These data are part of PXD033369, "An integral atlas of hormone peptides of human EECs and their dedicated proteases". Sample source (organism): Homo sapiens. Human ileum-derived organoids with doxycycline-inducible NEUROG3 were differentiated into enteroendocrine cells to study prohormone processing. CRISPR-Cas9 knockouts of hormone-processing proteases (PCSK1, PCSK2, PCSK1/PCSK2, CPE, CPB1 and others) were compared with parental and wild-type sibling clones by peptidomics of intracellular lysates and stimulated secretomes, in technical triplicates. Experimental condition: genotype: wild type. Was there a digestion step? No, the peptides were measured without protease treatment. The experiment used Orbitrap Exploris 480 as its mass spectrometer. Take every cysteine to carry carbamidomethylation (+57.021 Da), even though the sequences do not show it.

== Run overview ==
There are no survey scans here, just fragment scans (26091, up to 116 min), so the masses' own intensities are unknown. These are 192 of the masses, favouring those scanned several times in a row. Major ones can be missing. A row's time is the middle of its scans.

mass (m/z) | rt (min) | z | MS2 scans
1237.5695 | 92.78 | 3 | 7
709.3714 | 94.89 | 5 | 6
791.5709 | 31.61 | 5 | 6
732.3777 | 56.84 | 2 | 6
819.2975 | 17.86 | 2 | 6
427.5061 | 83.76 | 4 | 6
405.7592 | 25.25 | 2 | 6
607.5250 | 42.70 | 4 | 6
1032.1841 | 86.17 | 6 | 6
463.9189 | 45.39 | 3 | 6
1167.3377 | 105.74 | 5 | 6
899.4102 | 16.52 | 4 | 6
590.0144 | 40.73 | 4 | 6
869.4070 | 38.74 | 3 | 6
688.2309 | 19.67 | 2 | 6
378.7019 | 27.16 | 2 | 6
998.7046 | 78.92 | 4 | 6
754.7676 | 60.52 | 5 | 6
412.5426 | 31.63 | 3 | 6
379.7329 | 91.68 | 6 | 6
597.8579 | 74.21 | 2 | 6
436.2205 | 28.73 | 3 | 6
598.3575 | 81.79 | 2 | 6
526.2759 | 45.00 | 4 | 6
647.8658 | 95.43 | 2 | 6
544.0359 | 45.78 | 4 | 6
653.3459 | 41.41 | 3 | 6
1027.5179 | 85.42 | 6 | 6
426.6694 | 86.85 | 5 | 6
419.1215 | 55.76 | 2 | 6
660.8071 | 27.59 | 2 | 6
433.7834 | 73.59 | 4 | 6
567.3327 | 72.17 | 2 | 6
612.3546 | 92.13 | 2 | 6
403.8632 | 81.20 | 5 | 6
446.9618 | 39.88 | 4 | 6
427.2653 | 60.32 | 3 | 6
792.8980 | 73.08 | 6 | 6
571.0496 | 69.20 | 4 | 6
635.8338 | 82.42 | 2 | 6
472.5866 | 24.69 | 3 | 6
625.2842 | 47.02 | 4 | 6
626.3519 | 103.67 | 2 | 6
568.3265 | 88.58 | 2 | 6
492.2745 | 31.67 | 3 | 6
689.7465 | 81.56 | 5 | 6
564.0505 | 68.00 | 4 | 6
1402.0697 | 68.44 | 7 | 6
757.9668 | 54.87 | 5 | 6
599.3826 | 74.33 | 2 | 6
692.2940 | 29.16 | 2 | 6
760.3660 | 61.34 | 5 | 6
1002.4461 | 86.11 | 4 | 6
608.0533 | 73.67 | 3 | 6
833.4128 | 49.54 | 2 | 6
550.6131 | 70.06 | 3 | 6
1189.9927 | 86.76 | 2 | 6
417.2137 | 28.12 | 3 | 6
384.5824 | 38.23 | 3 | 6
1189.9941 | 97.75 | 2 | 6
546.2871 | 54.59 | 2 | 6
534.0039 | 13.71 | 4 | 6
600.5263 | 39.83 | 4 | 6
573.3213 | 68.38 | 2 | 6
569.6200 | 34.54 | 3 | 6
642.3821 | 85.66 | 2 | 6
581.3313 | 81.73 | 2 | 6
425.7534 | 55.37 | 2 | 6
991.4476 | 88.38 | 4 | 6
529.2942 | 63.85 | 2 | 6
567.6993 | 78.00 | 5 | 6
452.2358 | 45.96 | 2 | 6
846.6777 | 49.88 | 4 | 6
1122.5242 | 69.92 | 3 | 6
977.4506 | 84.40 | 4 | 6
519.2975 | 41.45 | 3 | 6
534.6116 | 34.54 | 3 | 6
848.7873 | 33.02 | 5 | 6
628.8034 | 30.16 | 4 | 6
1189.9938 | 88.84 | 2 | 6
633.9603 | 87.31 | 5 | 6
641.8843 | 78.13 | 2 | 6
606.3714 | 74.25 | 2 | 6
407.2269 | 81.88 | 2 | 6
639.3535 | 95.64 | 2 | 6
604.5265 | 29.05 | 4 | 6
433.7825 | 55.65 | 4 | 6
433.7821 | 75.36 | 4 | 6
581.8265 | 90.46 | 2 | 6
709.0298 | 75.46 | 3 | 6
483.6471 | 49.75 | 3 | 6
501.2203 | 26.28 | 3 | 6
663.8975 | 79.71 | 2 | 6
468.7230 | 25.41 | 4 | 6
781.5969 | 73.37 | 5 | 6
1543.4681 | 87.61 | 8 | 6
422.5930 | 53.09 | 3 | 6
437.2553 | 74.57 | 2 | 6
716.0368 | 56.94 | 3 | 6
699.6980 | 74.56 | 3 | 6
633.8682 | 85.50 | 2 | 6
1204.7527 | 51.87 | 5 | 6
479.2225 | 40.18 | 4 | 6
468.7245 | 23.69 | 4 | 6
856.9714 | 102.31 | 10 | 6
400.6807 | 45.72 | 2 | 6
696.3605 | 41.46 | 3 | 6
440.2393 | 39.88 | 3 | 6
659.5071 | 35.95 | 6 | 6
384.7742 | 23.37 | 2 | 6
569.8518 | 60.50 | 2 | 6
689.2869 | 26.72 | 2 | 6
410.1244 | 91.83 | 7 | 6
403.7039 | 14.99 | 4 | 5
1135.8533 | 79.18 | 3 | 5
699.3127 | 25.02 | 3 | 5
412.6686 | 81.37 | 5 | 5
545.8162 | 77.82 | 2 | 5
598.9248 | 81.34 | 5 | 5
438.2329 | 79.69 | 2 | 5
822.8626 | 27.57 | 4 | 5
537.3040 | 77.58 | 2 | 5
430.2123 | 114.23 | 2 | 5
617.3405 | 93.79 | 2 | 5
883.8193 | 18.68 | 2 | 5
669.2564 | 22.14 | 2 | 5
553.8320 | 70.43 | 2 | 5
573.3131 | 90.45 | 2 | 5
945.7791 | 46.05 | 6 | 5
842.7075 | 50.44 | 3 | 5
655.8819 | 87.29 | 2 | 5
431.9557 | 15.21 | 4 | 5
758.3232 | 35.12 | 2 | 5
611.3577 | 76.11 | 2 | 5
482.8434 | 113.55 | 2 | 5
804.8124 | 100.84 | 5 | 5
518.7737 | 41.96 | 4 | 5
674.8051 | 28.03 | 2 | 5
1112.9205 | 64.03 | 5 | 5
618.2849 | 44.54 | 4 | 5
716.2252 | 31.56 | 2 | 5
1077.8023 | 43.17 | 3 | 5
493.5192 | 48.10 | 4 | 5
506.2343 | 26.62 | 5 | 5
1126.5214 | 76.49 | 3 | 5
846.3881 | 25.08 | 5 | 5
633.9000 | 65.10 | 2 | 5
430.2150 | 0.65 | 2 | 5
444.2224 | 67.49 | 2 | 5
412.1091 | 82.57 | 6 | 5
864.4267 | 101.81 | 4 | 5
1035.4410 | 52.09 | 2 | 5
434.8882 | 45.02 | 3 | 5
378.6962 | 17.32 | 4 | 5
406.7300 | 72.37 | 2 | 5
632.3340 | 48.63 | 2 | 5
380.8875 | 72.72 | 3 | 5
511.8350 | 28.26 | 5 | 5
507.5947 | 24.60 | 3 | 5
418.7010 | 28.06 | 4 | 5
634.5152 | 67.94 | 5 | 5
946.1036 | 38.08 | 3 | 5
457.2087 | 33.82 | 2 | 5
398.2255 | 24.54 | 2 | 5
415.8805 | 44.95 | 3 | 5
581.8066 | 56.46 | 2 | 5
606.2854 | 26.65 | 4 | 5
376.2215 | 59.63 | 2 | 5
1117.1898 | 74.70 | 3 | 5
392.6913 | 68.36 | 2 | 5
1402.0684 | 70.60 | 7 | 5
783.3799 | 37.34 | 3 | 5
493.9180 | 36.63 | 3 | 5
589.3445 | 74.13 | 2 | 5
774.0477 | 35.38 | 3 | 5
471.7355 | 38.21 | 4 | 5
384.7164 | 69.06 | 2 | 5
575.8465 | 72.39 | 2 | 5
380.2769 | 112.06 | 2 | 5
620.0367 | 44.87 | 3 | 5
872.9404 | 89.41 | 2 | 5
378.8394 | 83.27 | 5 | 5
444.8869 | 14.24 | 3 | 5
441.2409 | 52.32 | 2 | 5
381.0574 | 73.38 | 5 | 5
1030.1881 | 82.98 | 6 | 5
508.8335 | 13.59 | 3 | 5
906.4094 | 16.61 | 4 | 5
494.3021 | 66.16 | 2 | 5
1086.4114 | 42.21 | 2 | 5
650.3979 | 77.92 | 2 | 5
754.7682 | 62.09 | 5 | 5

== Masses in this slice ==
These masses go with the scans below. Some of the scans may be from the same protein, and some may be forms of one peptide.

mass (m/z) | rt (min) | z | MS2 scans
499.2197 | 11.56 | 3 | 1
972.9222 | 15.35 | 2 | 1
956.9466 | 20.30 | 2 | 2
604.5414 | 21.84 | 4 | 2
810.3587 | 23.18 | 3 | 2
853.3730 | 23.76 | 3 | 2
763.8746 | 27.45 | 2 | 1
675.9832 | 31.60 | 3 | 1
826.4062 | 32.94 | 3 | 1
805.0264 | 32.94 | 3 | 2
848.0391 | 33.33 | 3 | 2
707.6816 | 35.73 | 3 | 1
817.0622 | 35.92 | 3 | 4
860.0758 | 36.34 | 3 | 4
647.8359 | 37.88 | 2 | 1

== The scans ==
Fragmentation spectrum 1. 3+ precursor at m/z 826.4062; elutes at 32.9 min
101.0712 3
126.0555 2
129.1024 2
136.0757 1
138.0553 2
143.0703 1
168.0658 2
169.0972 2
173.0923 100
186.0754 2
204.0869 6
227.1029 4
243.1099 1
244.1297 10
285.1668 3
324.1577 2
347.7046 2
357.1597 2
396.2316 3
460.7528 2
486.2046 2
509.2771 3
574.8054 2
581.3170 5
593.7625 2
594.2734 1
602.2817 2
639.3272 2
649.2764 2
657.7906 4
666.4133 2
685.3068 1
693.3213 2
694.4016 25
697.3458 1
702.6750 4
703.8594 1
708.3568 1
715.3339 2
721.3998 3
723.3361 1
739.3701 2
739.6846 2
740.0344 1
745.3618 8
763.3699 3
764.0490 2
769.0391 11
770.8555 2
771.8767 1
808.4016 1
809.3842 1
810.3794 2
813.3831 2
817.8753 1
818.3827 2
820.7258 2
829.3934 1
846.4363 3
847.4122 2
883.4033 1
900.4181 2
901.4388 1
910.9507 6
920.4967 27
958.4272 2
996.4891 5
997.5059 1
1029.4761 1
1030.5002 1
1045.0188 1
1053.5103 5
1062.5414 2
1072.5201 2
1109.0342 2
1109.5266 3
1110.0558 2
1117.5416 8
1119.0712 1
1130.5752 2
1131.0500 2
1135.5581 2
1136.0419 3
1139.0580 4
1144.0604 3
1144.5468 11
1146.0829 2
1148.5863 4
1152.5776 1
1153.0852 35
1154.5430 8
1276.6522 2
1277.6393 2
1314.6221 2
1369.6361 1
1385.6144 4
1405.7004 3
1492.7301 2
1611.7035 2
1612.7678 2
First choice: GARPQALPEPMQESKAEGNNQAPG
P(correct): 99%
Alternative assignments: none close
Annotation:
m/z 101.0712: a2
m/z 169.0972: int AP
m/z 173.0923: y2
m/z 227.1029: int PE
m/z 243.1099: int NQ
m/z 244.1297: y3
m/z 285.1668: b3
m/z 324.1577: int PEP
m/z 347.7046: b7++
m/z 357.1597: int PMQ
m/z 396.2316: b8++
m/z 460.7528: b9++
m/z 486.2046: int EPMQ
m/z 509.2771: b10++
m/z 574.8054: b11++
m/z 581.3170: b6
m/z 694.4016: b7
m/z 820.7258: prec-NH3+++
m/z 846.4363: b16++
m/z 883.4033: y17-H2O++
m/z 910.9507: b17++
m/z 920.4967: b9
m/z 996.4891: b19++
m/z 1053.5103: b20++
m/z 1072.5201: y11
m/z 1109.0342: b21-NH3++
m/z 1109.5266: b21-NH3++ isotope
m/z 1117.5416: b21++
m/z 1130.5752: b11-H2O
m/z 1144.0604: b22-H2O++
m/z 1144.5468: b22-NH3++
m/z 1148.5863: b11
m/z 1276.6522: b12
m/z 1405.7004: b13
m/z 1492.7301: b14

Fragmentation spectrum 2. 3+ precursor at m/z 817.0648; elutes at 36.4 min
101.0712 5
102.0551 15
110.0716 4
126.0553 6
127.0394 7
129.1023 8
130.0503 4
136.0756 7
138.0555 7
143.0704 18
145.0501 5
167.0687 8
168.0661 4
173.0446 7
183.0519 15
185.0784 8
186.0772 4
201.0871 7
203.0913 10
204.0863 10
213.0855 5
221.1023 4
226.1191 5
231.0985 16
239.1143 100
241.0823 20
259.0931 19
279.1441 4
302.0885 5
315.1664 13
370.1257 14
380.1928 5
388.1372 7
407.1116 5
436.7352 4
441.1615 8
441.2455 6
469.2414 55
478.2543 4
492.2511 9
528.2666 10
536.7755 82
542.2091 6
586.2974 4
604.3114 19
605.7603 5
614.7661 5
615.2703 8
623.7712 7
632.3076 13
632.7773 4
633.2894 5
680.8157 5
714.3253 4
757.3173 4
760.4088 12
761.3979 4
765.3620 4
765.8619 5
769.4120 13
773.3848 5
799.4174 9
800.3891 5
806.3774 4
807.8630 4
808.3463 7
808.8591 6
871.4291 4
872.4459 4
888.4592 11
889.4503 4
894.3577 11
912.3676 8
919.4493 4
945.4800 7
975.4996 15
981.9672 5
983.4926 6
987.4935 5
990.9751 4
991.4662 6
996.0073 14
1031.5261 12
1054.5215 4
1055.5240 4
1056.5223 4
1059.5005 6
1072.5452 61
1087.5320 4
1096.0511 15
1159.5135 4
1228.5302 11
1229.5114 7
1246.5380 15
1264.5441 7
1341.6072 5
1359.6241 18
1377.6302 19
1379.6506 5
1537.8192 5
First choice: EEEATNTHPPASLPSQKYPGPQA
P(correct): 99%
Alternative assignments: none close
Annotation:
m/z 101.0712: imm. Q
m/z 102.0551: a1
m/z 110.0716: imm. H
m/z 136.0756: imm. Y
m/z 201.0871: y2-NH3
m/z 221.1023: int TH-H2O
m/z 226.1191: int PQ
m/z 231.0985: a2
m/z 239.1143: int TH
m/z 241.0823: b2-H2O
m/z 259.0931: b2
m/z 315.1664: y3
m/z 370.1257: b3-H2O
m/z 380.1928: int PGPQ
m/z 388.1372: b3
m/z 441.1615: b4-H2O
m/z 441.2455: int PSQK
m/z 469.2414: y5
m/z 528.2666: y10-NH3++
m/z 536.7755: y10++
m/z 542.2091: b5-H2O
m/z 604.3114: int PSQKY
m/z 615.2703: y6-NH3
m/z 623.7712: b12-H2O++
m/z 632.3076: y6
m/z 632.7773: b12++
m/z 680.8157: b13-NH3++
m/z 760.4088: y7
m/z 769.4120: y15++
m/z 871.4291: y8-NH3
m/z 888.4592: y8
m/z 894.3577: b8-H2O
m/z 912.3676: b8
m/z 945.4800: y18++
m/z 975.4996: y9
m/z 981.9672: b18-H2O++
m/z 987.4935: y19-NH3++
m/z 990.9751: b18++
m/z 996.0073: y19++
m/z 1031.5261: y20++
m/z 1054.5215: y10-H2O
m/z 1055.5240: y10-NH3
m/z 1056.5223: y10-NH3 isotope
m/z 1059.5005: b20-NH3++
m/z 1072.5452: y10
m/z 1087.5320: y21-NH3++
m/z 1096.0511: y21++
m/z 1159.5135: b11-H2O
m/z 1246.5380: b12-H2O
m/z 1264.5441: b12
m/z 1359.6241: b13-H2O
m/z 1377.6302: b13
m/z 1537.8192: y15

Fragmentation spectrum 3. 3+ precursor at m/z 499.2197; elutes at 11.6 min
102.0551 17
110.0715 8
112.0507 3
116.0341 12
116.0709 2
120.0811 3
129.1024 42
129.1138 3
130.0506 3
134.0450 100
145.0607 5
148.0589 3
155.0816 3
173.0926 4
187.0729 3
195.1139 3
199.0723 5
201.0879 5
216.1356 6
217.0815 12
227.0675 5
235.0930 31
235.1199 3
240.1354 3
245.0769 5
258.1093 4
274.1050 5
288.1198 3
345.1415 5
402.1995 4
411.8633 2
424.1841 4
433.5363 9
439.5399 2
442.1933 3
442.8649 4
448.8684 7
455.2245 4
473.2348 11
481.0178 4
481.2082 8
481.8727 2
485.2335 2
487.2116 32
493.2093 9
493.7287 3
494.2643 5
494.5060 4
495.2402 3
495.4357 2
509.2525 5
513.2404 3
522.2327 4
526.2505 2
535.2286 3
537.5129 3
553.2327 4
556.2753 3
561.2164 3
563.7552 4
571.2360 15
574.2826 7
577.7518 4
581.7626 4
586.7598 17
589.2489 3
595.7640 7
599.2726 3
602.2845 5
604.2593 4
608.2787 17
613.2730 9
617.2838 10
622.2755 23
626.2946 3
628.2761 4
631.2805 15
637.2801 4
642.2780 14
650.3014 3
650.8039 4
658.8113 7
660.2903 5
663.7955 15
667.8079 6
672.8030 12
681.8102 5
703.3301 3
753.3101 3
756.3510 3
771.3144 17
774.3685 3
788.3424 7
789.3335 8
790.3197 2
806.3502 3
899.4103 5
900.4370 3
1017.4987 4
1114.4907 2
First choice: EDSKEAEKSGEATD
P(correct): 99%
Alternative assignments: none close
Annotation:
m/z 102.0551: a1
m/z 116.0341: y1-H2O
m/z 134.0450: y1
m/z 145.0607: int SG
m/z 155.0816: int AT-H2O
m/z 173.0926: int AT
m/z 187.0729: int GE
m/z 201.0879: int EA
m/z 216.1356: int SK
m/z 217.0815: a2
m/z 227.0675: b2-H2O
m/z 235.0930: y2
m/z 245.0769: b2
m/z 258.1093: int GEA
m/z 274.1050: int SGE
m/z 288.1198: y3-H2O
m/z 345.1415: int SGEA
m/z 402.1995: int EKSG
m/z 442.1933: b4-H2O
m/z 493.2093: prec-H2O+++
m/z 493.7287: b9-H2O++
m/z 522.2327: b10-H2O++
m/z 561.2164: y6-H2O
m/z 571.2360: b5-H2O
m/z 586.7598: b11-H2O++
m/z 589.2489: b5
m/z 595.7640: b11++
m/z 617.2838: y12-H2O++
m/z 622.2755: b12-H2O++
m/z 626.2946: y12++
m/z 631.2805: b12++
m/z 642.2780: b6-H2O
m/z 660.2903: b6
m/z 672.8030: b13-H2O++
m/z 681.8102: b13++
m/z 771.3144: b7-H2O
m/z 789.3335: b7
m/z 899.4103: b8-H2O

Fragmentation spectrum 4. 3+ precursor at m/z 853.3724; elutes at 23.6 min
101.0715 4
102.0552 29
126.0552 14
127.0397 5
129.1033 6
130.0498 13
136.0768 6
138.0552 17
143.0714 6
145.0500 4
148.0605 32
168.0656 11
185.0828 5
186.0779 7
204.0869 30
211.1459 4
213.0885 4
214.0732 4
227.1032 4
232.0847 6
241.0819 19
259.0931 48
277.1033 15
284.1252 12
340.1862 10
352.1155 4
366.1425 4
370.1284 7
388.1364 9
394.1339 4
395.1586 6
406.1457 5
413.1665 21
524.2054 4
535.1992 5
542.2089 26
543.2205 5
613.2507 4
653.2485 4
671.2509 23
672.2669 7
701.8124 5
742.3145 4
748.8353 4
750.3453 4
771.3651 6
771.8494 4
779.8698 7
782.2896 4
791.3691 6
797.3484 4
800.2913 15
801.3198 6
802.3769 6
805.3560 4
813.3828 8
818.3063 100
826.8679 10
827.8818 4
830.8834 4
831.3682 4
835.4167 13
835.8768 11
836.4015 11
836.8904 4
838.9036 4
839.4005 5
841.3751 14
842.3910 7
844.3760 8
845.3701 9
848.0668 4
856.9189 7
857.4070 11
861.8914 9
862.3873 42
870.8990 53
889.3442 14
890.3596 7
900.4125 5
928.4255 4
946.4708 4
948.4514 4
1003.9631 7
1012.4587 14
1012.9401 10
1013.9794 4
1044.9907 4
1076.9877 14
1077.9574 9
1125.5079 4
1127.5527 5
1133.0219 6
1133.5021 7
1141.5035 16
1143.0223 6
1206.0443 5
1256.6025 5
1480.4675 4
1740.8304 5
First choice: LPEPM(+15.99)QESKAEGNNQAPGEEEEE
P(correct): 99%
Alternative assignments: none close
Annotation:
m/z 101.0715: imm. Q
m/z 102.0552: imm. E
m/z 130.0498: y1-H2O
m/z 148.0605: y1
m/z 211.1459: b2
m/z 227.1032: int PE
m/z 259.0931: y2-H2O
m/z 277.1033: y2
m/z 284.1252: int PGE
m/z 340.1862: b3
m/z 388.1364: y3-H2O
m/z 406.1457: y3
m/z 413.1665: int PGEE
m/z 542.2089: int PGEEE
m/z 671.2509: int PGEEEE
m/z 800.2913: y7-H2O
m/z 813.3828: a7
m/z 818.3063: y7
m/z 826.8679: b15-NH3++
m/z 841.3751: b7
m/z 861.8914: b16-H2O++
m/z 862.3873: b16-NH3++
m/z 870.8990: b16++
m/z 889.3442: y8
m/z 900.4125: a8
m/z 928.4255: b8
m/z 1012.4587: b19++
m/z 1076.9877: b20++
m/z 1127.5527: b10
m/z 1141.5035: b21++
m/z 1256.6025: b11

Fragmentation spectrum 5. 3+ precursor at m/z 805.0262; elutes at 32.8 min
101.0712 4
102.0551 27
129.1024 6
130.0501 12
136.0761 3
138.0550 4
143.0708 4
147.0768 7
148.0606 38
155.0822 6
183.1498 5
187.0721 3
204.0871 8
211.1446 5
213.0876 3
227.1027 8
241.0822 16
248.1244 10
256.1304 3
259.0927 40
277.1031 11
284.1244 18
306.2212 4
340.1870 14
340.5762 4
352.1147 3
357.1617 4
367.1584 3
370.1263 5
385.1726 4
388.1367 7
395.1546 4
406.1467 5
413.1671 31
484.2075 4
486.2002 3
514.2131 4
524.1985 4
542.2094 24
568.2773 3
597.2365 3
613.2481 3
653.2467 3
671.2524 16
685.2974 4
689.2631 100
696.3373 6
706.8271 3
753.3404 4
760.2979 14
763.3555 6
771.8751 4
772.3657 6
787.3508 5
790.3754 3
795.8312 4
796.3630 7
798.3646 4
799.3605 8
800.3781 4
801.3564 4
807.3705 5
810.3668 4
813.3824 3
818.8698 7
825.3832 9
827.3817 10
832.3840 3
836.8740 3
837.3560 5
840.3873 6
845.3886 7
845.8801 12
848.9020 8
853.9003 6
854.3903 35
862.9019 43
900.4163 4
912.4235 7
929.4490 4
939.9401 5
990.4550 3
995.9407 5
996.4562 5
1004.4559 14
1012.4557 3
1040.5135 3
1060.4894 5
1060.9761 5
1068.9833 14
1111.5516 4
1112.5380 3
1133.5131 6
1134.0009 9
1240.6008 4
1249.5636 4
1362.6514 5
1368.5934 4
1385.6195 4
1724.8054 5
Compared with scan 4, this peptide measures about 145.04 Da lighter. Recurring here: that scan's b2, b3, y1, y2 and y3. Moved by the same mass, divided by the ion's charge: scan 4's b7 to 696.3373 (b6 here), b11 to 1111.5516 (b10 here), b19++ to 939.9401 (b18++ here), b20++ to 1004.4559 (b19++ here), b21++ to 1068.9833 (b20++ here).
First choice: LPEPMQESKAEGNNQAPGEEEE
P(correct): 99%
Alternative assignments: none close
Annotation:
m/z 101.0712: imm. Q
m/z 102.0551: imm. E
m/z 130.0501: y1-H2O
m/z 148.0606: y1
m/z 155.0822: int PG
m/z 183.1498: a2
m/z 187.0721: int EG
m/z 211.1446: b2
m/z 227.1027: int PE
m/z 259.0927: y2-H2O
m/z 277.1031: y2
m/z 284.1244: int PGE
m/z 340.1870: b3
m/z 357.1617: int PMQ
m/z 388.1367: y3-H2O
m/z 406.1467: y3
m/z 413.1671: int PGEE
m/z 486.2002: int EPMQ
m/z 542.2094: int PGEEE
m/z 568.2773: b5
m/z 671.2524: y6-H2O
m/z 689.2631: y6
m/z 696.3373: b6
m/z 760.2979: y7
m/z 763.3555: b14++
m/z 807.3705: b7-H2O
m/z 818.8698: b15-NH3++
m/z 825.3832: b7
m/z 827.3817: b15++
m/z 853.9003: b16-H2O++
m/z 854.3903: b16-NH3++
m/z 862.9019: b16++
m/z 912.4235: b8
m/z 939.9401: b18++
m/z 995.9407: b19-NH3++
m/z 1004.4559: b19++
m/z 1040.5135: b9
m/z 1068.9833: b20++
m/z 1111.5516: b10
m/z 1133.5131: b21++
m/z 1240.6008: b11
m/z 1724.8054: b16

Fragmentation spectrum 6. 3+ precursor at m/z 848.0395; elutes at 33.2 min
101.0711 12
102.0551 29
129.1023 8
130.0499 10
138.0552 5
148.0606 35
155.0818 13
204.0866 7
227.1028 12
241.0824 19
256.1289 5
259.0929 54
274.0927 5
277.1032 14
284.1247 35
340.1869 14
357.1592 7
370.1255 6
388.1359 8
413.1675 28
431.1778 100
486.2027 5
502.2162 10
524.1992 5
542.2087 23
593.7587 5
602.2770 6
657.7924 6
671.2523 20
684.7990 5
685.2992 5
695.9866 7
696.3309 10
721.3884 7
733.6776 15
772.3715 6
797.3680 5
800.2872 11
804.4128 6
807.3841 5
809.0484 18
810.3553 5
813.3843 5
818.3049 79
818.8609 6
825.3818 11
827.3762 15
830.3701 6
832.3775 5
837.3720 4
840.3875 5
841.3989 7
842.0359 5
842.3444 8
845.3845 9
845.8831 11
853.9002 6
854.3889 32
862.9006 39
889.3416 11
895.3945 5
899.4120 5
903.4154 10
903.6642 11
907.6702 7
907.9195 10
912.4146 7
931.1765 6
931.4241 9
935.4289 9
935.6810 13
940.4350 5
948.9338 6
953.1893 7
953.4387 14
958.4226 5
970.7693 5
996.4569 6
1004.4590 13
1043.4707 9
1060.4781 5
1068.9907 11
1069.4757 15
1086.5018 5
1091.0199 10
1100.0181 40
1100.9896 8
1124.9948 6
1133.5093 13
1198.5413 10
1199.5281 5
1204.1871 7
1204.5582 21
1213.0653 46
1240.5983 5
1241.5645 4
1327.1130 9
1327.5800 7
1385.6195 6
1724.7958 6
Relative to scan 4, the neutral mass is about 16.00 Da lighter. Shared peaks include that scan's b3, y1, y2, y7 and y8. Shifted by that mass, divided by the ion's charge: that scan's b7 to 825.3818, b8 to 912.4146, b11 to 1240.5983, b16++ to 862.9006, b19++ to 1004.4590.
First choice: LPEPMQESKAEGNNQAPGEEEEE
P(correct): 99%
Alternative assignments: none close
Annotation:
m/z 101.0711: imm. Q
m/z 102.0551: imm. E
m/z 130.0499: y1-H2O
m/z 148.0606: y1
m/z 259.0929: y2-H2O
m/z 277.1032: y2
m/z 284.1247: int PGE
m/z 340.1869: b3
m/z 357.1592: int PMQ
m/z 388.1359: y3-H2O
m/z 413.1675: int PGEE
m/z 486.2027: int EPMQ
m/z 542.2087: int PGEEE
m/z 671.2523: int PGEEEE
m/z 818.3049: y7
m/z 818.8609: b15-NH3++
m/z 825.3818: b7
m/z 827.3762: b15++
m/z 842.0359: prec-H2O+++
m/z 853.9002: b16-H2O++
m/z 854.3889: b16-NH3++
m/z 862.9006: b16++
m/z 889.3416: y8
m/z 895.3945: b8-NH3
m/z 912.4146: b8
m/z 931.4241: b18-NH3++
m/z 1004.4590: b19++
m/z 1124.9948: b21-NH3++
m/z 1133.5093: b21++
m/z 1240.5983: b11
m/z 1724.7958: b16

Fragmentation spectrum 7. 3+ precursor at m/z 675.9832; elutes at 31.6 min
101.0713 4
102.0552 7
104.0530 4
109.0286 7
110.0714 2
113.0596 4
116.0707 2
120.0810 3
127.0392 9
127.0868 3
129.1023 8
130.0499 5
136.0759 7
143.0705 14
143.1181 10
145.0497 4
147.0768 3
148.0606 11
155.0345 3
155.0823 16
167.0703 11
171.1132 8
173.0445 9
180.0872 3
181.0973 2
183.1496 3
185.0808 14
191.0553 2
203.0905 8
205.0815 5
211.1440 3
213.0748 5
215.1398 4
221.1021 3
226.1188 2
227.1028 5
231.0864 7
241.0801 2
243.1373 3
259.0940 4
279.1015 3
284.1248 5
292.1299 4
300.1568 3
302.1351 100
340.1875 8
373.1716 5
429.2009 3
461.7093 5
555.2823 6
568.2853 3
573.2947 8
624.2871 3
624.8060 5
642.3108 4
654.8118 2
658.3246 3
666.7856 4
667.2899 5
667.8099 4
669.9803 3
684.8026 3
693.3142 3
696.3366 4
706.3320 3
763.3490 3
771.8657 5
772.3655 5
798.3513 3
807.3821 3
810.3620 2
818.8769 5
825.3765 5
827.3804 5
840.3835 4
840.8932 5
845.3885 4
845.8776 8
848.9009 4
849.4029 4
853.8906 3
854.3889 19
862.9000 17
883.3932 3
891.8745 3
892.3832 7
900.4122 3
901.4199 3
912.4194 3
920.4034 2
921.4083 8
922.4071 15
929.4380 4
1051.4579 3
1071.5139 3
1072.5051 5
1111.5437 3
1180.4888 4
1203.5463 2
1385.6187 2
Against scan 5, the neutral mass is about 387.13 Da lighter. Recurring here: scan 5's b6, b7, b8, b10, b14++, b15++, b16++ and y1. Moved by the same mass: that scan's y6 to 302.1351 (y3 here), y7 to 373.1716 (y4 here).
First choice: LPEPMQESKAEGNNQAPGE
P(correct): 99%
Alternative assignments: none close
Annotation:
m/z 101.0713: imm. Q
m/z 102.0552: imm. E
m/z 104.0530: imm. M
m/z 130.0499: y1-H2O
m/z 148.0606: y1
m/z 183.1496: a2
m/z 205.0815: y2
m/z 211.1440: b2
m/z 226.1188: int APG
m/z 284.1248: y3-H2O
m/z 302.1351: y3
m/z 340.1875: b3
m/z 373.1716: y4
m/z 568.2853: b5
m/z 669.9803: prec-H2O+++
m/z 696.3366: b6
m/z 706.3320: b13++
m/z 763.3490: b14++
m/z 818.8769: b15-NH3++
m/z 825.3765: b7
m/z 827.3804: b15++
m/z 853.8906: b16-H2O++
m/z 854.3889: b16-NH3++
m/z 862.9000: b16++
m/z 912.4194: b8
m/z 1111.5437: b10

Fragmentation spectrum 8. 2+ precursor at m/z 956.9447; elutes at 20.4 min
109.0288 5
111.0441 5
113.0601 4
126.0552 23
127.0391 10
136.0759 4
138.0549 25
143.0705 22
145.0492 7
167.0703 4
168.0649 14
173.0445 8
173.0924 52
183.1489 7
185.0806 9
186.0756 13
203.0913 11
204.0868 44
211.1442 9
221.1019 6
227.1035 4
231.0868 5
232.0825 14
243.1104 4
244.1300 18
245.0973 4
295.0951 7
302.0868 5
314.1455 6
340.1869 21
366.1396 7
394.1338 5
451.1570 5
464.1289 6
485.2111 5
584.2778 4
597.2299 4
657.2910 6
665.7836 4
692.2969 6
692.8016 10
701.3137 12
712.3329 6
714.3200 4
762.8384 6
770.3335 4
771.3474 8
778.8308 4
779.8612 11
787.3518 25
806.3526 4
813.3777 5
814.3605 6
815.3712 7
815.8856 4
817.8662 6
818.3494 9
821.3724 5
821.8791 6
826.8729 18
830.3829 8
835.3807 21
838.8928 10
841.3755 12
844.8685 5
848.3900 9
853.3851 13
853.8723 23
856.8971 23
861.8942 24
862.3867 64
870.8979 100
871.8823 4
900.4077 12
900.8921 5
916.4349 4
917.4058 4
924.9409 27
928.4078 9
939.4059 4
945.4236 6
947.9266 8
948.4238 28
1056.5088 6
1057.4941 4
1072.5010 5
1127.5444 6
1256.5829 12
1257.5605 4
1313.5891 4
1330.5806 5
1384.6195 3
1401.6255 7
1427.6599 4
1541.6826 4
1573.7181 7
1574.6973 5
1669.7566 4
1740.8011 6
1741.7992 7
Compared with scan 4, this peptide measures about 645.22 Da lighter. Shared peaks include scan 4's b2, b3, b7, b8, b10, b11 and b16++. Shifted by that mass: scan 4's y8 to 244.1300 (y3 here).
First choice: LPEPM(+15.99)QESKAEGNNQAPG
P(correct): 99%
Alternative assignments: none close
Annotation:
m/z 173.0924: y2
m/z 183.1489: a2
m/z 211.1442: b2
m/z 227.1035: int PE
m/z 243.1104: int NQ
m/z 244.1300: y3
m/z 245.0973: int PM(+15.99)
m/z 314.1455: int NQA
m/z 340.1869: b3
m/z 584.2778: b5
m/z 657.2910: y7
m/z 712.3329: b6
m/z 714.3200: b13++
m/z 762.8384: b14-NH3++
m/z 771.3474: b14++
m/z 778.8308: y15-NH3++
m/z 787.3518: y15++
m/z 813.3777: a7
m/z 826.8729: b15-NH3++
m/z 835.3807: b15++
m/z 841.3755: b7
m/z 861.8942: b16-H2O++
m/z 862.3867: b16-NH3++
m/z 870.8979: b16++
m/z 900.4077: y17++
m/z 924.9409: prec-CH4SO++
m/z 928.4078: b8
m/z 947.9266: prec-H2O++
m/z 948.4238: prec-NH3++
m/z 1056.5088: b9
m/z 1072.5010: y11
m/z 1127.5444: b10
m/z 1256.5829: b11
m/z 1313.5891: b12
m/z 1427.6599: b13
m/z 1541.6826: b14
m/z 1669.7566: b15
m/z 1740.8011: b16
m/z 1741.7992: b16 isotope

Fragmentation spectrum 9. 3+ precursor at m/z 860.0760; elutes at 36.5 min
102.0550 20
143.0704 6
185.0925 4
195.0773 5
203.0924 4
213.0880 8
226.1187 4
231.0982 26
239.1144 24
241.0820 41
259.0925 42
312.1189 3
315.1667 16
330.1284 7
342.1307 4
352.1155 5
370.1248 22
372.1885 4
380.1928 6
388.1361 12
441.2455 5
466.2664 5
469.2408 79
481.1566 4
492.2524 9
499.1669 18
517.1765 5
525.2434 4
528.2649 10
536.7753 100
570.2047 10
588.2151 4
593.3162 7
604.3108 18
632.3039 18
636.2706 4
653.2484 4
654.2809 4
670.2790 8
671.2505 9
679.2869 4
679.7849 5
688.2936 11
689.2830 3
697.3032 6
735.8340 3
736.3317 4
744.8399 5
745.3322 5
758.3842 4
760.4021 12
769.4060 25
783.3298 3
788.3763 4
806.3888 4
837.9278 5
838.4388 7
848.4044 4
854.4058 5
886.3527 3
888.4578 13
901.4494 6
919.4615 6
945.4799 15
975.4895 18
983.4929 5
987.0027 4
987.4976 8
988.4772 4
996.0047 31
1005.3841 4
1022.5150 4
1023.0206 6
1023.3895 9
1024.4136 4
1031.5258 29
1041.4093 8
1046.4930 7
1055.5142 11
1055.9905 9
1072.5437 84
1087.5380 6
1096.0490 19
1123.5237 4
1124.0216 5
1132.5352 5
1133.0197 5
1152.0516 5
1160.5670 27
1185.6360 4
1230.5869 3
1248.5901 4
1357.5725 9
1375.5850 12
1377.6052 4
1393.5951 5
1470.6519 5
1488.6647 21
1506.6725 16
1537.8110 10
Relative to scan 2, the neutral mass is about 129.03 Da heavier. Shared peaks include scan 2's y10, y10++, y15, y15++, y18++, y19++, y20++ and y21++. Moved by the same mass, divided by the ion's charge: scan 2's b8 to 1041.4093 (b9 here), b12 to 1393.5951 (b13 here), b12++ to 697.3032 (b13++ here), b13 to 1506.6725 (b14 here).
First choice: EEEEATNTHPPASLPSQKYPGPQA
P(correct): 99%
Alternative assignments: none close
Annotation:
m/z 102.0550: a1
m/z 185.0925: int PS
m/z 226.1187: int PQ
m/z 231.0982: a2
m/z 239.1144: int TH
m/z 241.0820: b2-H2O
m/z 259.0925: b2
m/z 312.1189: int EEA-H2O
m/z 315.1667: y3
m/z 330.1284: int EEA
m/z 370.1248: b3-H2O
m/z 372.1885: y4
m/z 380.1928: int PGPQ
m/z 388.1361: b3
m/z 441.2455: int PSQK
m/z 466.2664: int PPASL
m/z 469.2408: y5
m/z 499.1669: b4-H2O
m/z 517.1765: b4
m/z 528.2649: y10-NH3++
m/z 536.7753: y10++
m/z 570.2047: b5-H2O
m/z 588.2151: b5
m/z 593.3162: y11++
m/z 604.3108: int PSQKY
m/z 632.3039: y6
m/z 671.2505: b6-H2O
m/z 688.2936: b13-H2O++
m/z 697.3032: b13++
m/z 744.8399: b14-H2O++
m/z 745.3322: b14-NH3++
m/z 760.4021: y7
m/z 769.4060: y15++
m/z 837.9278: y16++
m/z 854.4058: prec-NH3+++
m/z 888.4578: y8
m/z 945.4799: y18++
m/z 975.4895: y9
m/z 987.0027: y19-H2O++
m/z 987.4976: y19-NH3++
m/z 996.0047: y19++
m/z 1022.5150: y20-H2O++
m/z 1023.0206: y20-H2O++ isotope
m/z 1031.5258: y20++
m/z 1041.4093: b9
m/z 1046.4930: b19-H2O++
m/z 1055.5142: y10-NH3
m/z 1072.5437: y10
m/z 1087.5380: y21-NH3++
m/z 1096.0490: y21++
m/z 1123.5237: b21-H2O++
m/z 1124.0216: b21-NH3++
m/z 1132.5352: b21++
m/z 1152.0516: y22-NH3++
m/z 1160.5670: y22++
m/z 1185.6360: y11
m/z 1375.5850: b13-H2O
m/z 1393.5951: b13
m/z 1488.6647: b14-H2O
m/z 1506.6725: b14
m/z 1537.8110: y15

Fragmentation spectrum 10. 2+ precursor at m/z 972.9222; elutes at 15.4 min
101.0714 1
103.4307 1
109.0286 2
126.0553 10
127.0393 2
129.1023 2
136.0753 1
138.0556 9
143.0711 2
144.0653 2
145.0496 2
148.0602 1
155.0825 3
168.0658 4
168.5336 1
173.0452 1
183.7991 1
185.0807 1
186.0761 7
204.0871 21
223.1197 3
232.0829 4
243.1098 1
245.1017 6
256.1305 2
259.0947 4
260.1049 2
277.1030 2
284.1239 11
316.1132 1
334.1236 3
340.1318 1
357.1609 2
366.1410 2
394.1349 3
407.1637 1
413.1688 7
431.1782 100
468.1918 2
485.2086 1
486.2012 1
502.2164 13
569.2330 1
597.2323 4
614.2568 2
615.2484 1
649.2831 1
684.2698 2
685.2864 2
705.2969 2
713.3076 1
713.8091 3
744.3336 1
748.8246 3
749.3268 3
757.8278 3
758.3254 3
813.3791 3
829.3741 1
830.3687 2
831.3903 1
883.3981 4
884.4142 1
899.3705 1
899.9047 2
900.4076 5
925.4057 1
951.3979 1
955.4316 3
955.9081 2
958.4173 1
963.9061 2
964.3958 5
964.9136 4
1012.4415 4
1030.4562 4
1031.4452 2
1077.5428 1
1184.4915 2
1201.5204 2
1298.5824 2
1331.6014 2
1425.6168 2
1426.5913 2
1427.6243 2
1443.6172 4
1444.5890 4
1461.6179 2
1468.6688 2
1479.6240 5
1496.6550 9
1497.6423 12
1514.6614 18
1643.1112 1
First choice: EPMQESKAEGNNQAPGEE
P(correct): 99%
Alternative assignments: none close
Annotation:
m/z 101.0714: imm. Q
m/z 148.0602: y1
m/z 155.0825: int PG
m/z 243.1098: int NQ
m/z 259.0947: y2-H2O
m/z 260.1049: int MQ
m/z 277.1030: y2
m/z 284.1239: int PGE
m/z 316.1132: y3-H2O
m/z 334.1236: y3
m/z 340.1318: b3-H2O
m/z 357.1609: int PMQ
m/z 413.1688: y4-H2O
m/z 431.1782: y4
m/z 468.1918: b4-H2O
m/z 486.2012: b4
m/z 502.2164: y5
m/z 597.2323: b5-H2O
m/z 615.2484: b5
m/z 649.2831: b12-H2O++
m/z 684.2698: b6-H2O
m/z 713.3076: b13-H2O++
m/z 713.8091: b13-NH3++
m/z 748.8246: b14-H2O++
m/z 749.3268: b14-NH3++
m/z 757.8278: b14++
m/z 758.3254: b14++ isotope
m/z 830.3687: b7
m/z 883.3981: b8-H2O
m/z 963.9061: prec-H2O++
m/z 964.3958: prec-NH3++
m/z 1012.4415: b9-H2O
m/z 1030.4562: b9
m/z 1184.4915: b11-NH3
m/z 1201.5204: b11
m/z 1425.6168: b13-H2O
m/z 1426.5913: b13-NH3
m/z 1443.6172: b13
m/z 1496.6550: b14-H2O
m/z 1497.6423: b14-NH3
m/z 1514.6614: b14

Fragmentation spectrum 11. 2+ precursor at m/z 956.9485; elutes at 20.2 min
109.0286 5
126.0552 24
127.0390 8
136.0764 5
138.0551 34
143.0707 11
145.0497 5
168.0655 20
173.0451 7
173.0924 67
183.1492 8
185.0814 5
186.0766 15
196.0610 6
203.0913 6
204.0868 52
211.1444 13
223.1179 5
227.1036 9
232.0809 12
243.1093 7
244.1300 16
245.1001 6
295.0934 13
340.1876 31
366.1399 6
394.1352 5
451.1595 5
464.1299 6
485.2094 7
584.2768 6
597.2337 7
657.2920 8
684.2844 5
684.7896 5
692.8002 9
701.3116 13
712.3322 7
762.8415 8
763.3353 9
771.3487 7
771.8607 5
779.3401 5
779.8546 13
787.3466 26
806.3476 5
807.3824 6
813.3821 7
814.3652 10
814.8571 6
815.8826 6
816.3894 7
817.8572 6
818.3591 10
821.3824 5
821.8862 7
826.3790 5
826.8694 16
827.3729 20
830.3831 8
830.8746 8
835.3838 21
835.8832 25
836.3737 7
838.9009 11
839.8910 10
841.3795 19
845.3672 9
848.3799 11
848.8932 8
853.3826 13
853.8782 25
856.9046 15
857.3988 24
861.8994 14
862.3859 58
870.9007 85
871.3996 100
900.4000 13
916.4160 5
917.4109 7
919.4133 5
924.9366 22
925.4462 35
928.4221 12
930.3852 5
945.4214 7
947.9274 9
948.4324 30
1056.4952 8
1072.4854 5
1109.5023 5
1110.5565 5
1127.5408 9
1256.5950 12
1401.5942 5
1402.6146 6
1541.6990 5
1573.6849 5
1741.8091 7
Same precursor as scan 8 and at about the same time. Shared peaks include that scan's b15++, b16++, y2, y3, y7, y11, y15++ and y17++.
First choice: LPEPM(+15.99)QESKAEGNNQAPG
P(correct): 99%
Alternative assignments: none close
Annotation:
m/z 173.0924: y2
m/z 183.1492: a2
m/z 211.1444: b2
m/z 244.1300: y3
m/z 340.1876: b3
m/z 584.2768: b5
m/z 657.2920: y7
m/z 712.3322: b6
m/z 762.8415: b14-NH3++
m/z 771.3487: b14++
m/z 787.3466: y15++
m/z 813.3821: a7
m/z 826.3790: b15-H2O++
m/z 826.8694: b15-NH3++
m/z 827.3729: b15-NH3++ isotope
m/z 835.3838: b15++
m/z 835.8832: b15++ isotope
m/z 841.3795: b7
m/z 861.8994: b16-H2O++
m/z 862.3859: b16-NH3++
m/z 870.9007: b16++
m/z 871.3996: b16++ isotope
m/z 900.4000: y17++
m/z 919.4133: b17++
m/z 924.9366: prec-CH4SO++
m/z 925.4462: prec-CH4SO++ isotope
m/z 928.4221: b8
m/z 947.9274: prec-H2O++
m/z 948.4324: prec-NH3++
m/z 1056.4952: b9
m/z 1072.4854: y11
m/z 1127.5408: b10
m/z 1256.5950: b11
m/z 1541.6990: b14
m/z 1573.6849: y15

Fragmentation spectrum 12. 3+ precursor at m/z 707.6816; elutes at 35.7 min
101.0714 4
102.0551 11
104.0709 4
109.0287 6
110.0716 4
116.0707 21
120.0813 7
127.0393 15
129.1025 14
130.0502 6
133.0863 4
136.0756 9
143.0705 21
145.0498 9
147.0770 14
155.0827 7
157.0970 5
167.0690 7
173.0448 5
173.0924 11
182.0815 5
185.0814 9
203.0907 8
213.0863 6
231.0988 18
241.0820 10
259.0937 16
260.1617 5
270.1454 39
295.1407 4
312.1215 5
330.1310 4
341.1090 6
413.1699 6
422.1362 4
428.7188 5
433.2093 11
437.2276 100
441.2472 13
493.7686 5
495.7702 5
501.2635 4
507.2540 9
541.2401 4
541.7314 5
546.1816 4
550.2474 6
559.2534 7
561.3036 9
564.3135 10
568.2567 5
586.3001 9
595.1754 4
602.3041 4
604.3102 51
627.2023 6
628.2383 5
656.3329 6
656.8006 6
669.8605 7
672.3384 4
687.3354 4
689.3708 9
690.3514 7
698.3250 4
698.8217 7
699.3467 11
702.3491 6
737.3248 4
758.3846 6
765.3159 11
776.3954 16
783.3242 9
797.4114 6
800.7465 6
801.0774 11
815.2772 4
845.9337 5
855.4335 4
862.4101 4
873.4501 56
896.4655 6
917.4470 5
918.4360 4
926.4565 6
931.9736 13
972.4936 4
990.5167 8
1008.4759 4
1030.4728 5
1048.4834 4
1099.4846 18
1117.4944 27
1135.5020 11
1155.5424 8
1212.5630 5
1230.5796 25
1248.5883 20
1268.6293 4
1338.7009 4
First choice: EEATNTHPPASLPSQKYPGP
P(correct): 99%
Alternative assignments: none close
Annotation:
m/z 101.0714: imm. Q
m/z 102.0551: a1
m/z 110.0716: imm. H
m/z 116.0707: y1
m/z 136.0756: imm. Y
m/z 155.0827: y2-H2O
m/z 173.0924: y2
m/z 231.0988: a2
m/z 241.0820: b2-H2O
m/z 259.0937: b2
m/z 270.1454: y3
m/z 312.1215: b3-H2O
m/z 330.1310: b3
m/z 413.1699: b4-H2O
m/z 428.7188: y8-NH3++
m/z 433.2093: y4
m/z 437.2276: y8++
m/z 441.2472: int PSQK
m/z 493.7686: y9++
m/z 507.2540: int SQKY
m/z 559.2534: b11-H2O++
m/z 561.3036: y5
m/z 568.2567: b11++
m/z 604.3102: int PSQKY
m/z 669.8605: y13++
m/z 672.3384: y6-NH3
m/z 689.3708: y6
m/z 758.3846: y7-H2O
m/z 765.3159: b7-H2O
m/z 776.3954: y7
m/z 783.3242: b7
m/z 845.9337: y16++
m/z 855.4335: y8-H2O
m/z 873.4501: y8
m/z 896.4655: y17++
m/z 917.4470: b17-H2O++
m/z 926.4565: b17++
m/z 931.9736: y18++
m/z 1030.4728: b10-H2O
m/z 1048.4834: b10
m/z 1117.4944: b11-H2O
m/z 1135.5020: b11
m/z 1230.5796: b12-H2O
m/z 1248.5883: b12
m/z 1338.7009: y13

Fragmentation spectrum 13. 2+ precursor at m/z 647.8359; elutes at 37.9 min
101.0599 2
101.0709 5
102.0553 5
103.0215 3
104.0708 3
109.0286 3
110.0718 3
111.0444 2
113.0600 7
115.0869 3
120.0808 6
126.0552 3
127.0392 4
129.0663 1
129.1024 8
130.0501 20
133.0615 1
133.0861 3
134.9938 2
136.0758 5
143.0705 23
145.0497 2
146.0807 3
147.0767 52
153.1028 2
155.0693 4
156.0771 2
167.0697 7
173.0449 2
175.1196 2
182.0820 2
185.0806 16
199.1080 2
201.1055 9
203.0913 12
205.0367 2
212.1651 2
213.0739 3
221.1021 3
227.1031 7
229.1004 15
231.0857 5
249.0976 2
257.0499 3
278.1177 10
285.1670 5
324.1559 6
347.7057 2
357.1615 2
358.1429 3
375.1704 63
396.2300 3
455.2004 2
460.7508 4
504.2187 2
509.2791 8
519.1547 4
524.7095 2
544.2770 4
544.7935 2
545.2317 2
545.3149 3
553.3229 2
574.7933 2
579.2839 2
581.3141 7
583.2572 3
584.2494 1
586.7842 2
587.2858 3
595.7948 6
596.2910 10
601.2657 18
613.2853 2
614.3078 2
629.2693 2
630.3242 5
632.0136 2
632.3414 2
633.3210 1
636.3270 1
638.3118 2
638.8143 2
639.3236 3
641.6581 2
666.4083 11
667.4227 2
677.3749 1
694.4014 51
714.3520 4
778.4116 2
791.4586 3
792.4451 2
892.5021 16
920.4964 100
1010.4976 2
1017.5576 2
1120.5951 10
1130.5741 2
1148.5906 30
Compared with scan 1, this peptide measures about 1182.54 Da lighter. Shared peaks include scan 1's b7, b7++, b8++, b9, b9++, b10++, b11 and b11++.
First choice: GARPQALPEPMQ
P(correct): 99%
Alternative assignments: none close
Annotation:
m/z 101.0709: a2
m/z 102.0553: imm. E
m/z 129.0663: b2
m/z 130.0501: y1-NH3
m/z 147.0767: y1
m/z 199.1080: int PE-CO
m/z 201.1055: int PM-CO
m/z 227.1031: int PE
m/z 229.1004: int PM
m/z 278.1177: y2
m/z 285.1670: b3
m/z 324.1559: int PEP
m/z 347.7057: b7++
m/z 357.1615: y3-H2O
m/z 358.1429: y3-NH3
m/z 375.1704: y3
m/z 396.2300: b8++
m/z 455.2004: int PEPM
m/z 460.7508: b9++
m/z 504.2187: y4
m/z 509.2791: b10++
m/z 553.3229: a6
m/z 574.7933: b11++
m/z 581.3141: b6
m/z 583.2572: y5-H2O
m/z 601.2657: y5
m/z 639.3236: prec-NH3++
m/z 666.4083: a7
m/z 677.3749: b7-NH3
m/z 694.4014: b7
m/z 714.3520: y6
m/z 791.4586: b8
m/z 892.5021: a9
m/z 920.4964: b9
m/z 1010.4976: y9
m/z 1017.5576: b10
m/z 1120.5951: a11
m/z 1130.5741: b11-H2O
m/z 1148.5906: b11

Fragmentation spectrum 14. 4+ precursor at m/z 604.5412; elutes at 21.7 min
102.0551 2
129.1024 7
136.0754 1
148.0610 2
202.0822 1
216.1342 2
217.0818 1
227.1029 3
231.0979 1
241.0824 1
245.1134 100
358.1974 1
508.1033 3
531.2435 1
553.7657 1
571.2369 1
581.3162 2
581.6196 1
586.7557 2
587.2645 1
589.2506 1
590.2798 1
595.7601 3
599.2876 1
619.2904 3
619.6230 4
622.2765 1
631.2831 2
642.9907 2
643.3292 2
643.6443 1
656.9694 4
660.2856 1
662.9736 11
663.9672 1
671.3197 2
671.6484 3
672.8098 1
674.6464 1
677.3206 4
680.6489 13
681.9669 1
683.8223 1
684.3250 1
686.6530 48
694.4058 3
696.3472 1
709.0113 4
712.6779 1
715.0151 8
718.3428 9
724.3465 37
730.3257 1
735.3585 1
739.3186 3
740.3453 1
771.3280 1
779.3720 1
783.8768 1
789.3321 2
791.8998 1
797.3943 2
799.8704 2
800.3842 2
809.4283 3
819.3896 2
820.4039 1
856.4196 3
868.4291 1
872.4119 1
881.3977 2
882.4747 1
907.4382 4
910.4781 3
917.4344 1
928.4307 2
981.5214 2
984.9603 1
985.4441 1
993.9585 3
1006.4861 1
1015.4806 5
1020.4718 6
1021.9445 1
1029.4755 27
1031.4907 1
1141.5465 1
Against scan 3, this peptide measures about 919.50 Da heavier. Recurring here: scan 3's b5, b6, b7, b11++ and b12++.
First choice: EDSKEAEKSGEATDGARPQALPE
P(correct): 99%
Alternative assignments: none close
Annotation:
m/z 102.0551: a1
m/z 148.0610: y1
m/z 216.1342: int SK
m/z 217.0818: a2
m/z 227.1029: y2-H2O
m/z 245.1134: y2
m/z 358.1974: y3
m/z 531.2435: b10++
m/z 571.2369: b5-H2O
m/z 586.7557: b11-H2O++
m/z 589.2506: b5
m/z 595.7601: b11++
m/z 622.2765: b12-H2O++
m/z 631.2831: b12++
m/z 660.2856: b6
m/z 662.9736: b19+++
m/z 672.8098: b13-H2O++
m/z 686.6530: b20+++
m/z 724.3465: b21+++
m/z 739.3186: b14++
m/z 789.3321: b7
m/z 881.3977: b17++
m/z 917.4344: b8
m/z 984.9603: b19-H2O++
m/z 985.4441: b19-NH3++
m/z 993.9585: b19++
m/z 1020.4718: b20-H2O++
m/z 1029.4755: b20++

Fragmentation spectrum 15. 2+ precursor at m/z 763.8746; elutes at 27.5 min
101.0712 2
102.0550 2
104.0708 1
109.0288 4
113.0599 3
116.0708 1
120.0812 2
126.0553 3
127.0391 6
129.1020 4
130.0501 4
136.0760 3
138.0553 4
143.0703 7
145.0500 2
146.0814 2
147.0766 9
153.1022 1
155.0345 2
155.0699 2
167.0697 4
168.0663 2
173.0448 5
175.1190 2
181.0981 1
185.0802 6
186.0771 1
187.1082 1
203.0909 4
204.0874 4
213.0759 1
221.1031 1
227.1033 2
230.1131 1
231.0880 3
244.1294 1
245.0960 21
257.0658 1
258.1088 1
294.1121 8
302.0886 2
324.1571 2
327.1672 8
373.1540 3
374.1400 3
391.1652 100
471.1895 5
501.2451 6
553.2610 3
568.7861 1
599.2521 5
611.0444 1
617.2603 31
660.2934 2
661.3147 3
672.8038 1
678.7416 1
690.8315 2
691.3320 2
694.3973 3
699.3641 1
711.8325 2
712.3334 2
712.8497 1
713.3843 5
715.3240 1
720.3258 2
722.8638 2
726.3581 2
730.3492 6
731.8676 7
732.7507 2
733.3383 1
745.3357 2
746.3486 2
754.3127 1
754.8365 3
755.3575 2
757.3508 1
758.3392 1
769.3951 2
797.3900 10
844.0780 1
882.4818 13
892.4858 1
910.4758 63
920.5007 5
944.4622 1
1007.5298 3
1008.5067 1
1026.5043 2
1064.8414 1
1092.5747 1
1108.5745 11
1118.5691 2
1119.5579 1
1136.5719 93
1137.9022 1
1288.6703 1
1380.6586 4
Relative to scan 13, this peptide measures about 232.08 Da heavier. Recurring here: that scan's y1. Shifted by that mass, divided by the ion's charge: that scan's b11 to 1380.6586 (b13 here), b11++ to 690.8315 (b13++ here).
First choice: TDGARPQALPEPM(+15.99)Q
P(correct): 99%
Alternative assignments: none close
Annotation:
m/z 101.0712: imm. Q
m/z 102.0550: imm. E
m/z 130.0501: y1-NH3
m/z 147.0766: y1
m/z 227.1033: int PE
m/z 230.1131: y2-CH4SO
m/z 245.0960: int PM(+15.99)
m/z 294.1121: y2
m/z 324.1571: int PEP
m/z 327.1672: y3-CH4SO
m/z 373.1540: y3-H2O
m/z 374.1400: y3-NH3
m/z 391.1652: y3
m/z 471.1895: int PEPM(+15.99)
m/z 501.2451: b5
m/z 553.2610: y5-CH4SO
m/z 568.7861: b11++
m/z 599.2521: y5-H2O
m/z 617.2603: y5
m/z 690.8315: b13++
m/z 691.3320: b13++ isotope
m/z 712.3334: y6-H2O
m/z 726.3581: b7
m/z 730.3492: y6
m/z 731.8676: prec-CH4SO++
m/z 755.3575: prec-NH3++
m/z 769.3951: a8
m/z 797.3900: b8
m/z 882.4818: a9
m/z 910.4758: b9
m/z 1007.5298: b10
m/z 1108.5745: a11
m/z 1118.5691: b11-H2O
m/z 1136.5719: b11
m/z 1380.6586: b13

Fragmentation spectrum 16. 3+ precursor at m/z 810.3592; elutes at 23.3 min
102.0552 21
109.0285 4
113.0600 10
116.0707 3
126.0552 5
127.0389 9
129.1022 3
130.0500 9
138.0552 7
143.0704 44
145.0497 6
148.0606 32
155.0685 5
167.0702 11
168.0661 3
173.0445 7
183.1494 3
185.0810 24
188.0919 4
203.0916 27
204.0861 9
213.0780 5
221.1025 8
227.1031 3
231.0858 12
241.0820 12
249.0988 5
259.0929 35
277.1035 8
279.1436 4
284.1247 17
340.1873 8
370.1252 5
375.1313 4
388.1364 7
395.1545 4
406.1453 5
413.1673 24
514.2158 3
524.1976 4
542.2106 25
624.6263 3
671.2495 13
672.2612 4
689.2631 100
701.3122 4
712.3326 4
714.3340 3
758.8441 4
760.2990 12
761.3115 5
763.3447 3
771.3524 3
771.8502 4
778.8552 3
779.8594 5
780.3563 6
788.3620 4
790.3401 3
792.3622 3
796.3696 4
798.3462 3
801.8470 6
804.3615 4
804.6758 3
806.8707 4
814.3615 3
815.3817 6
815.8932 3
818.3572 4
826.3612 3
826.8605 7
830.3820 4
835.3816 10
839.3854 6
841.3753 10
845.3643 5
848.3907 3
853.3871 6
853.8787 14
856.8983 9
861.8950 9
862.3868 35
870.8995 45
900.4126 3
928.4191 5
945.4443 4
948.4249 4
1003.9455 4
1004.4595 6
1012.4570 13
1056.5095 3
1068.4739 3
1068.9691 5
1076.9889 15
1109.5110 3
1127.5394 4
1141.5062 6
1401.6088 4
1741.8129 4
Relative to scan 5, the neutral mass is about 16.00 Da heavier. The peaks in common include that scan's b3, y1, y2, y3, y6 and y7. Moved by the same mass: scan 5's b6 to 712.3326, b7 to 841.3753, b8 to 928.4191, b9 to 1056.5095, b10 to 1127.5394.
First choice: LPEPM(+15.99)QESKAEGNNQAPGEEEE
P(correct): 98%
Alternative assignments: none close
Annotation:
m/z 102.0552: imm. E
m/z 130.0500: y1-H2O
m/z 148.0606: y1
m/z 183.1494: a2
m/z 227.1031: int PE
m/z 259.0929: y2-H2O
m/z 277.1035: y2
m/z 284.1247: int PGE
m/z 340.1873: b3
m/z 388.1364: y3-H2O
m/z 406.1453: y3
m/z 413.1673: int PGEE
m/z 542.2106: int PGEEE
m/z 671.2495: y6-H2O
m/z 689.2631: y6
m/z 712.3326: b6
m/z 714.3340: b13++
m/z 760.2990: y7
m/z 771.3524: b14++
m/z 771.8502: b14++ isotope
m/z 804.3615: prec-H2O+++
m/z 804.6758: prec-NH3+++
m/z 826.3612: b15-H2O++
m/z 826.8605: b15-NH3++
m/z 835.3816: b15++
m/z 841.3753: b7
m/z 861.8950: b16-H2O++
m/z 862.3868: b16-NH3++
m/z 870.8995: b16++
m/z 900.4126: a8
m/z 928.4191: b8
m/z 1003.9455: b19-NH3++
m/z 1012.4570: b19++
m/z 1056.5095: b9
m/z 1068.4739: b20-NH3++
m/z 1068.9691: b20-NH3++ isotope
m/z 1076.9889: b20++
m/z 1127.5394: b10
m/z 1141.5062: b21++

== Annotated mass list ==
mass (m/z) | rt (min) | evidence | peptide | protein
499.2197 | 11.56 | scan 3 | EDSKEAEKSGEATD | CHGA
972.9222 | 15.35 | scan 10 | EPMQESKAEGNNQAPGEE | CHGA
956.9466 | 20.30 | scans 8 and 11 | LPEPM(+15.99)QESKAEGNNQAPG | CHGA
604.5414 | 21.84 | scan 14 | EDSKEAEKSGEATDGARPQALPE | CHGA
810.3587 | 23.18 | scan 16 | LPEPM(+15.99)QESKAEGNNQAPGEEEE | CHGA
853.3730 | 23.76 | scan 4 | LPEPM(+15.99)QESKAEGNNQAPGEEEEE | CHGA
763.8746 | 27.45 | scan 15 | TDGARPQALPEPM(+15.99)Q | CHGA
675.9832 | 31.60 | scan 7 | LPEPMQESKAEGNNQAPGE | CHGA
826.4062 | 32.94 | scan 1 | GARPQALPEPMQESKAEGNNQAPG | CHGA
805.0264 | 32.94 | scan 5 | LPEPMQESKAEGNNQAPGEEEE | CHGA
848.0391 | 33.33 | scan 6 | LPEPMQESKAEGNNQAPGEEEEE | CHGA
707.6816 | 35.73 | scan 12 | EEATNTHPPASLPSQKYPGP | CHGA
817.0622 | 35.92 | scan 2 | EEEATNTHPPASLPSQKYPGPQA | CHGA
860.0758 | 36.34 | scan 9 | EEEEATNTHPPASLPSQKYPGPQA | CHGA
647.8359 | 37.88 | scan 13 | GARPQALPEPMQ | CHGA

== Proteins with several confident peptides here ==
- Scans 1, 2, 3, 4, 5, 6, 7, 8, 9, 10, 11, 12, 13, 14, 15 and 16: 13 peptides of Chromogranin-A (CHGA, P10645). These scans cover residues 134-199 of its 457 residues.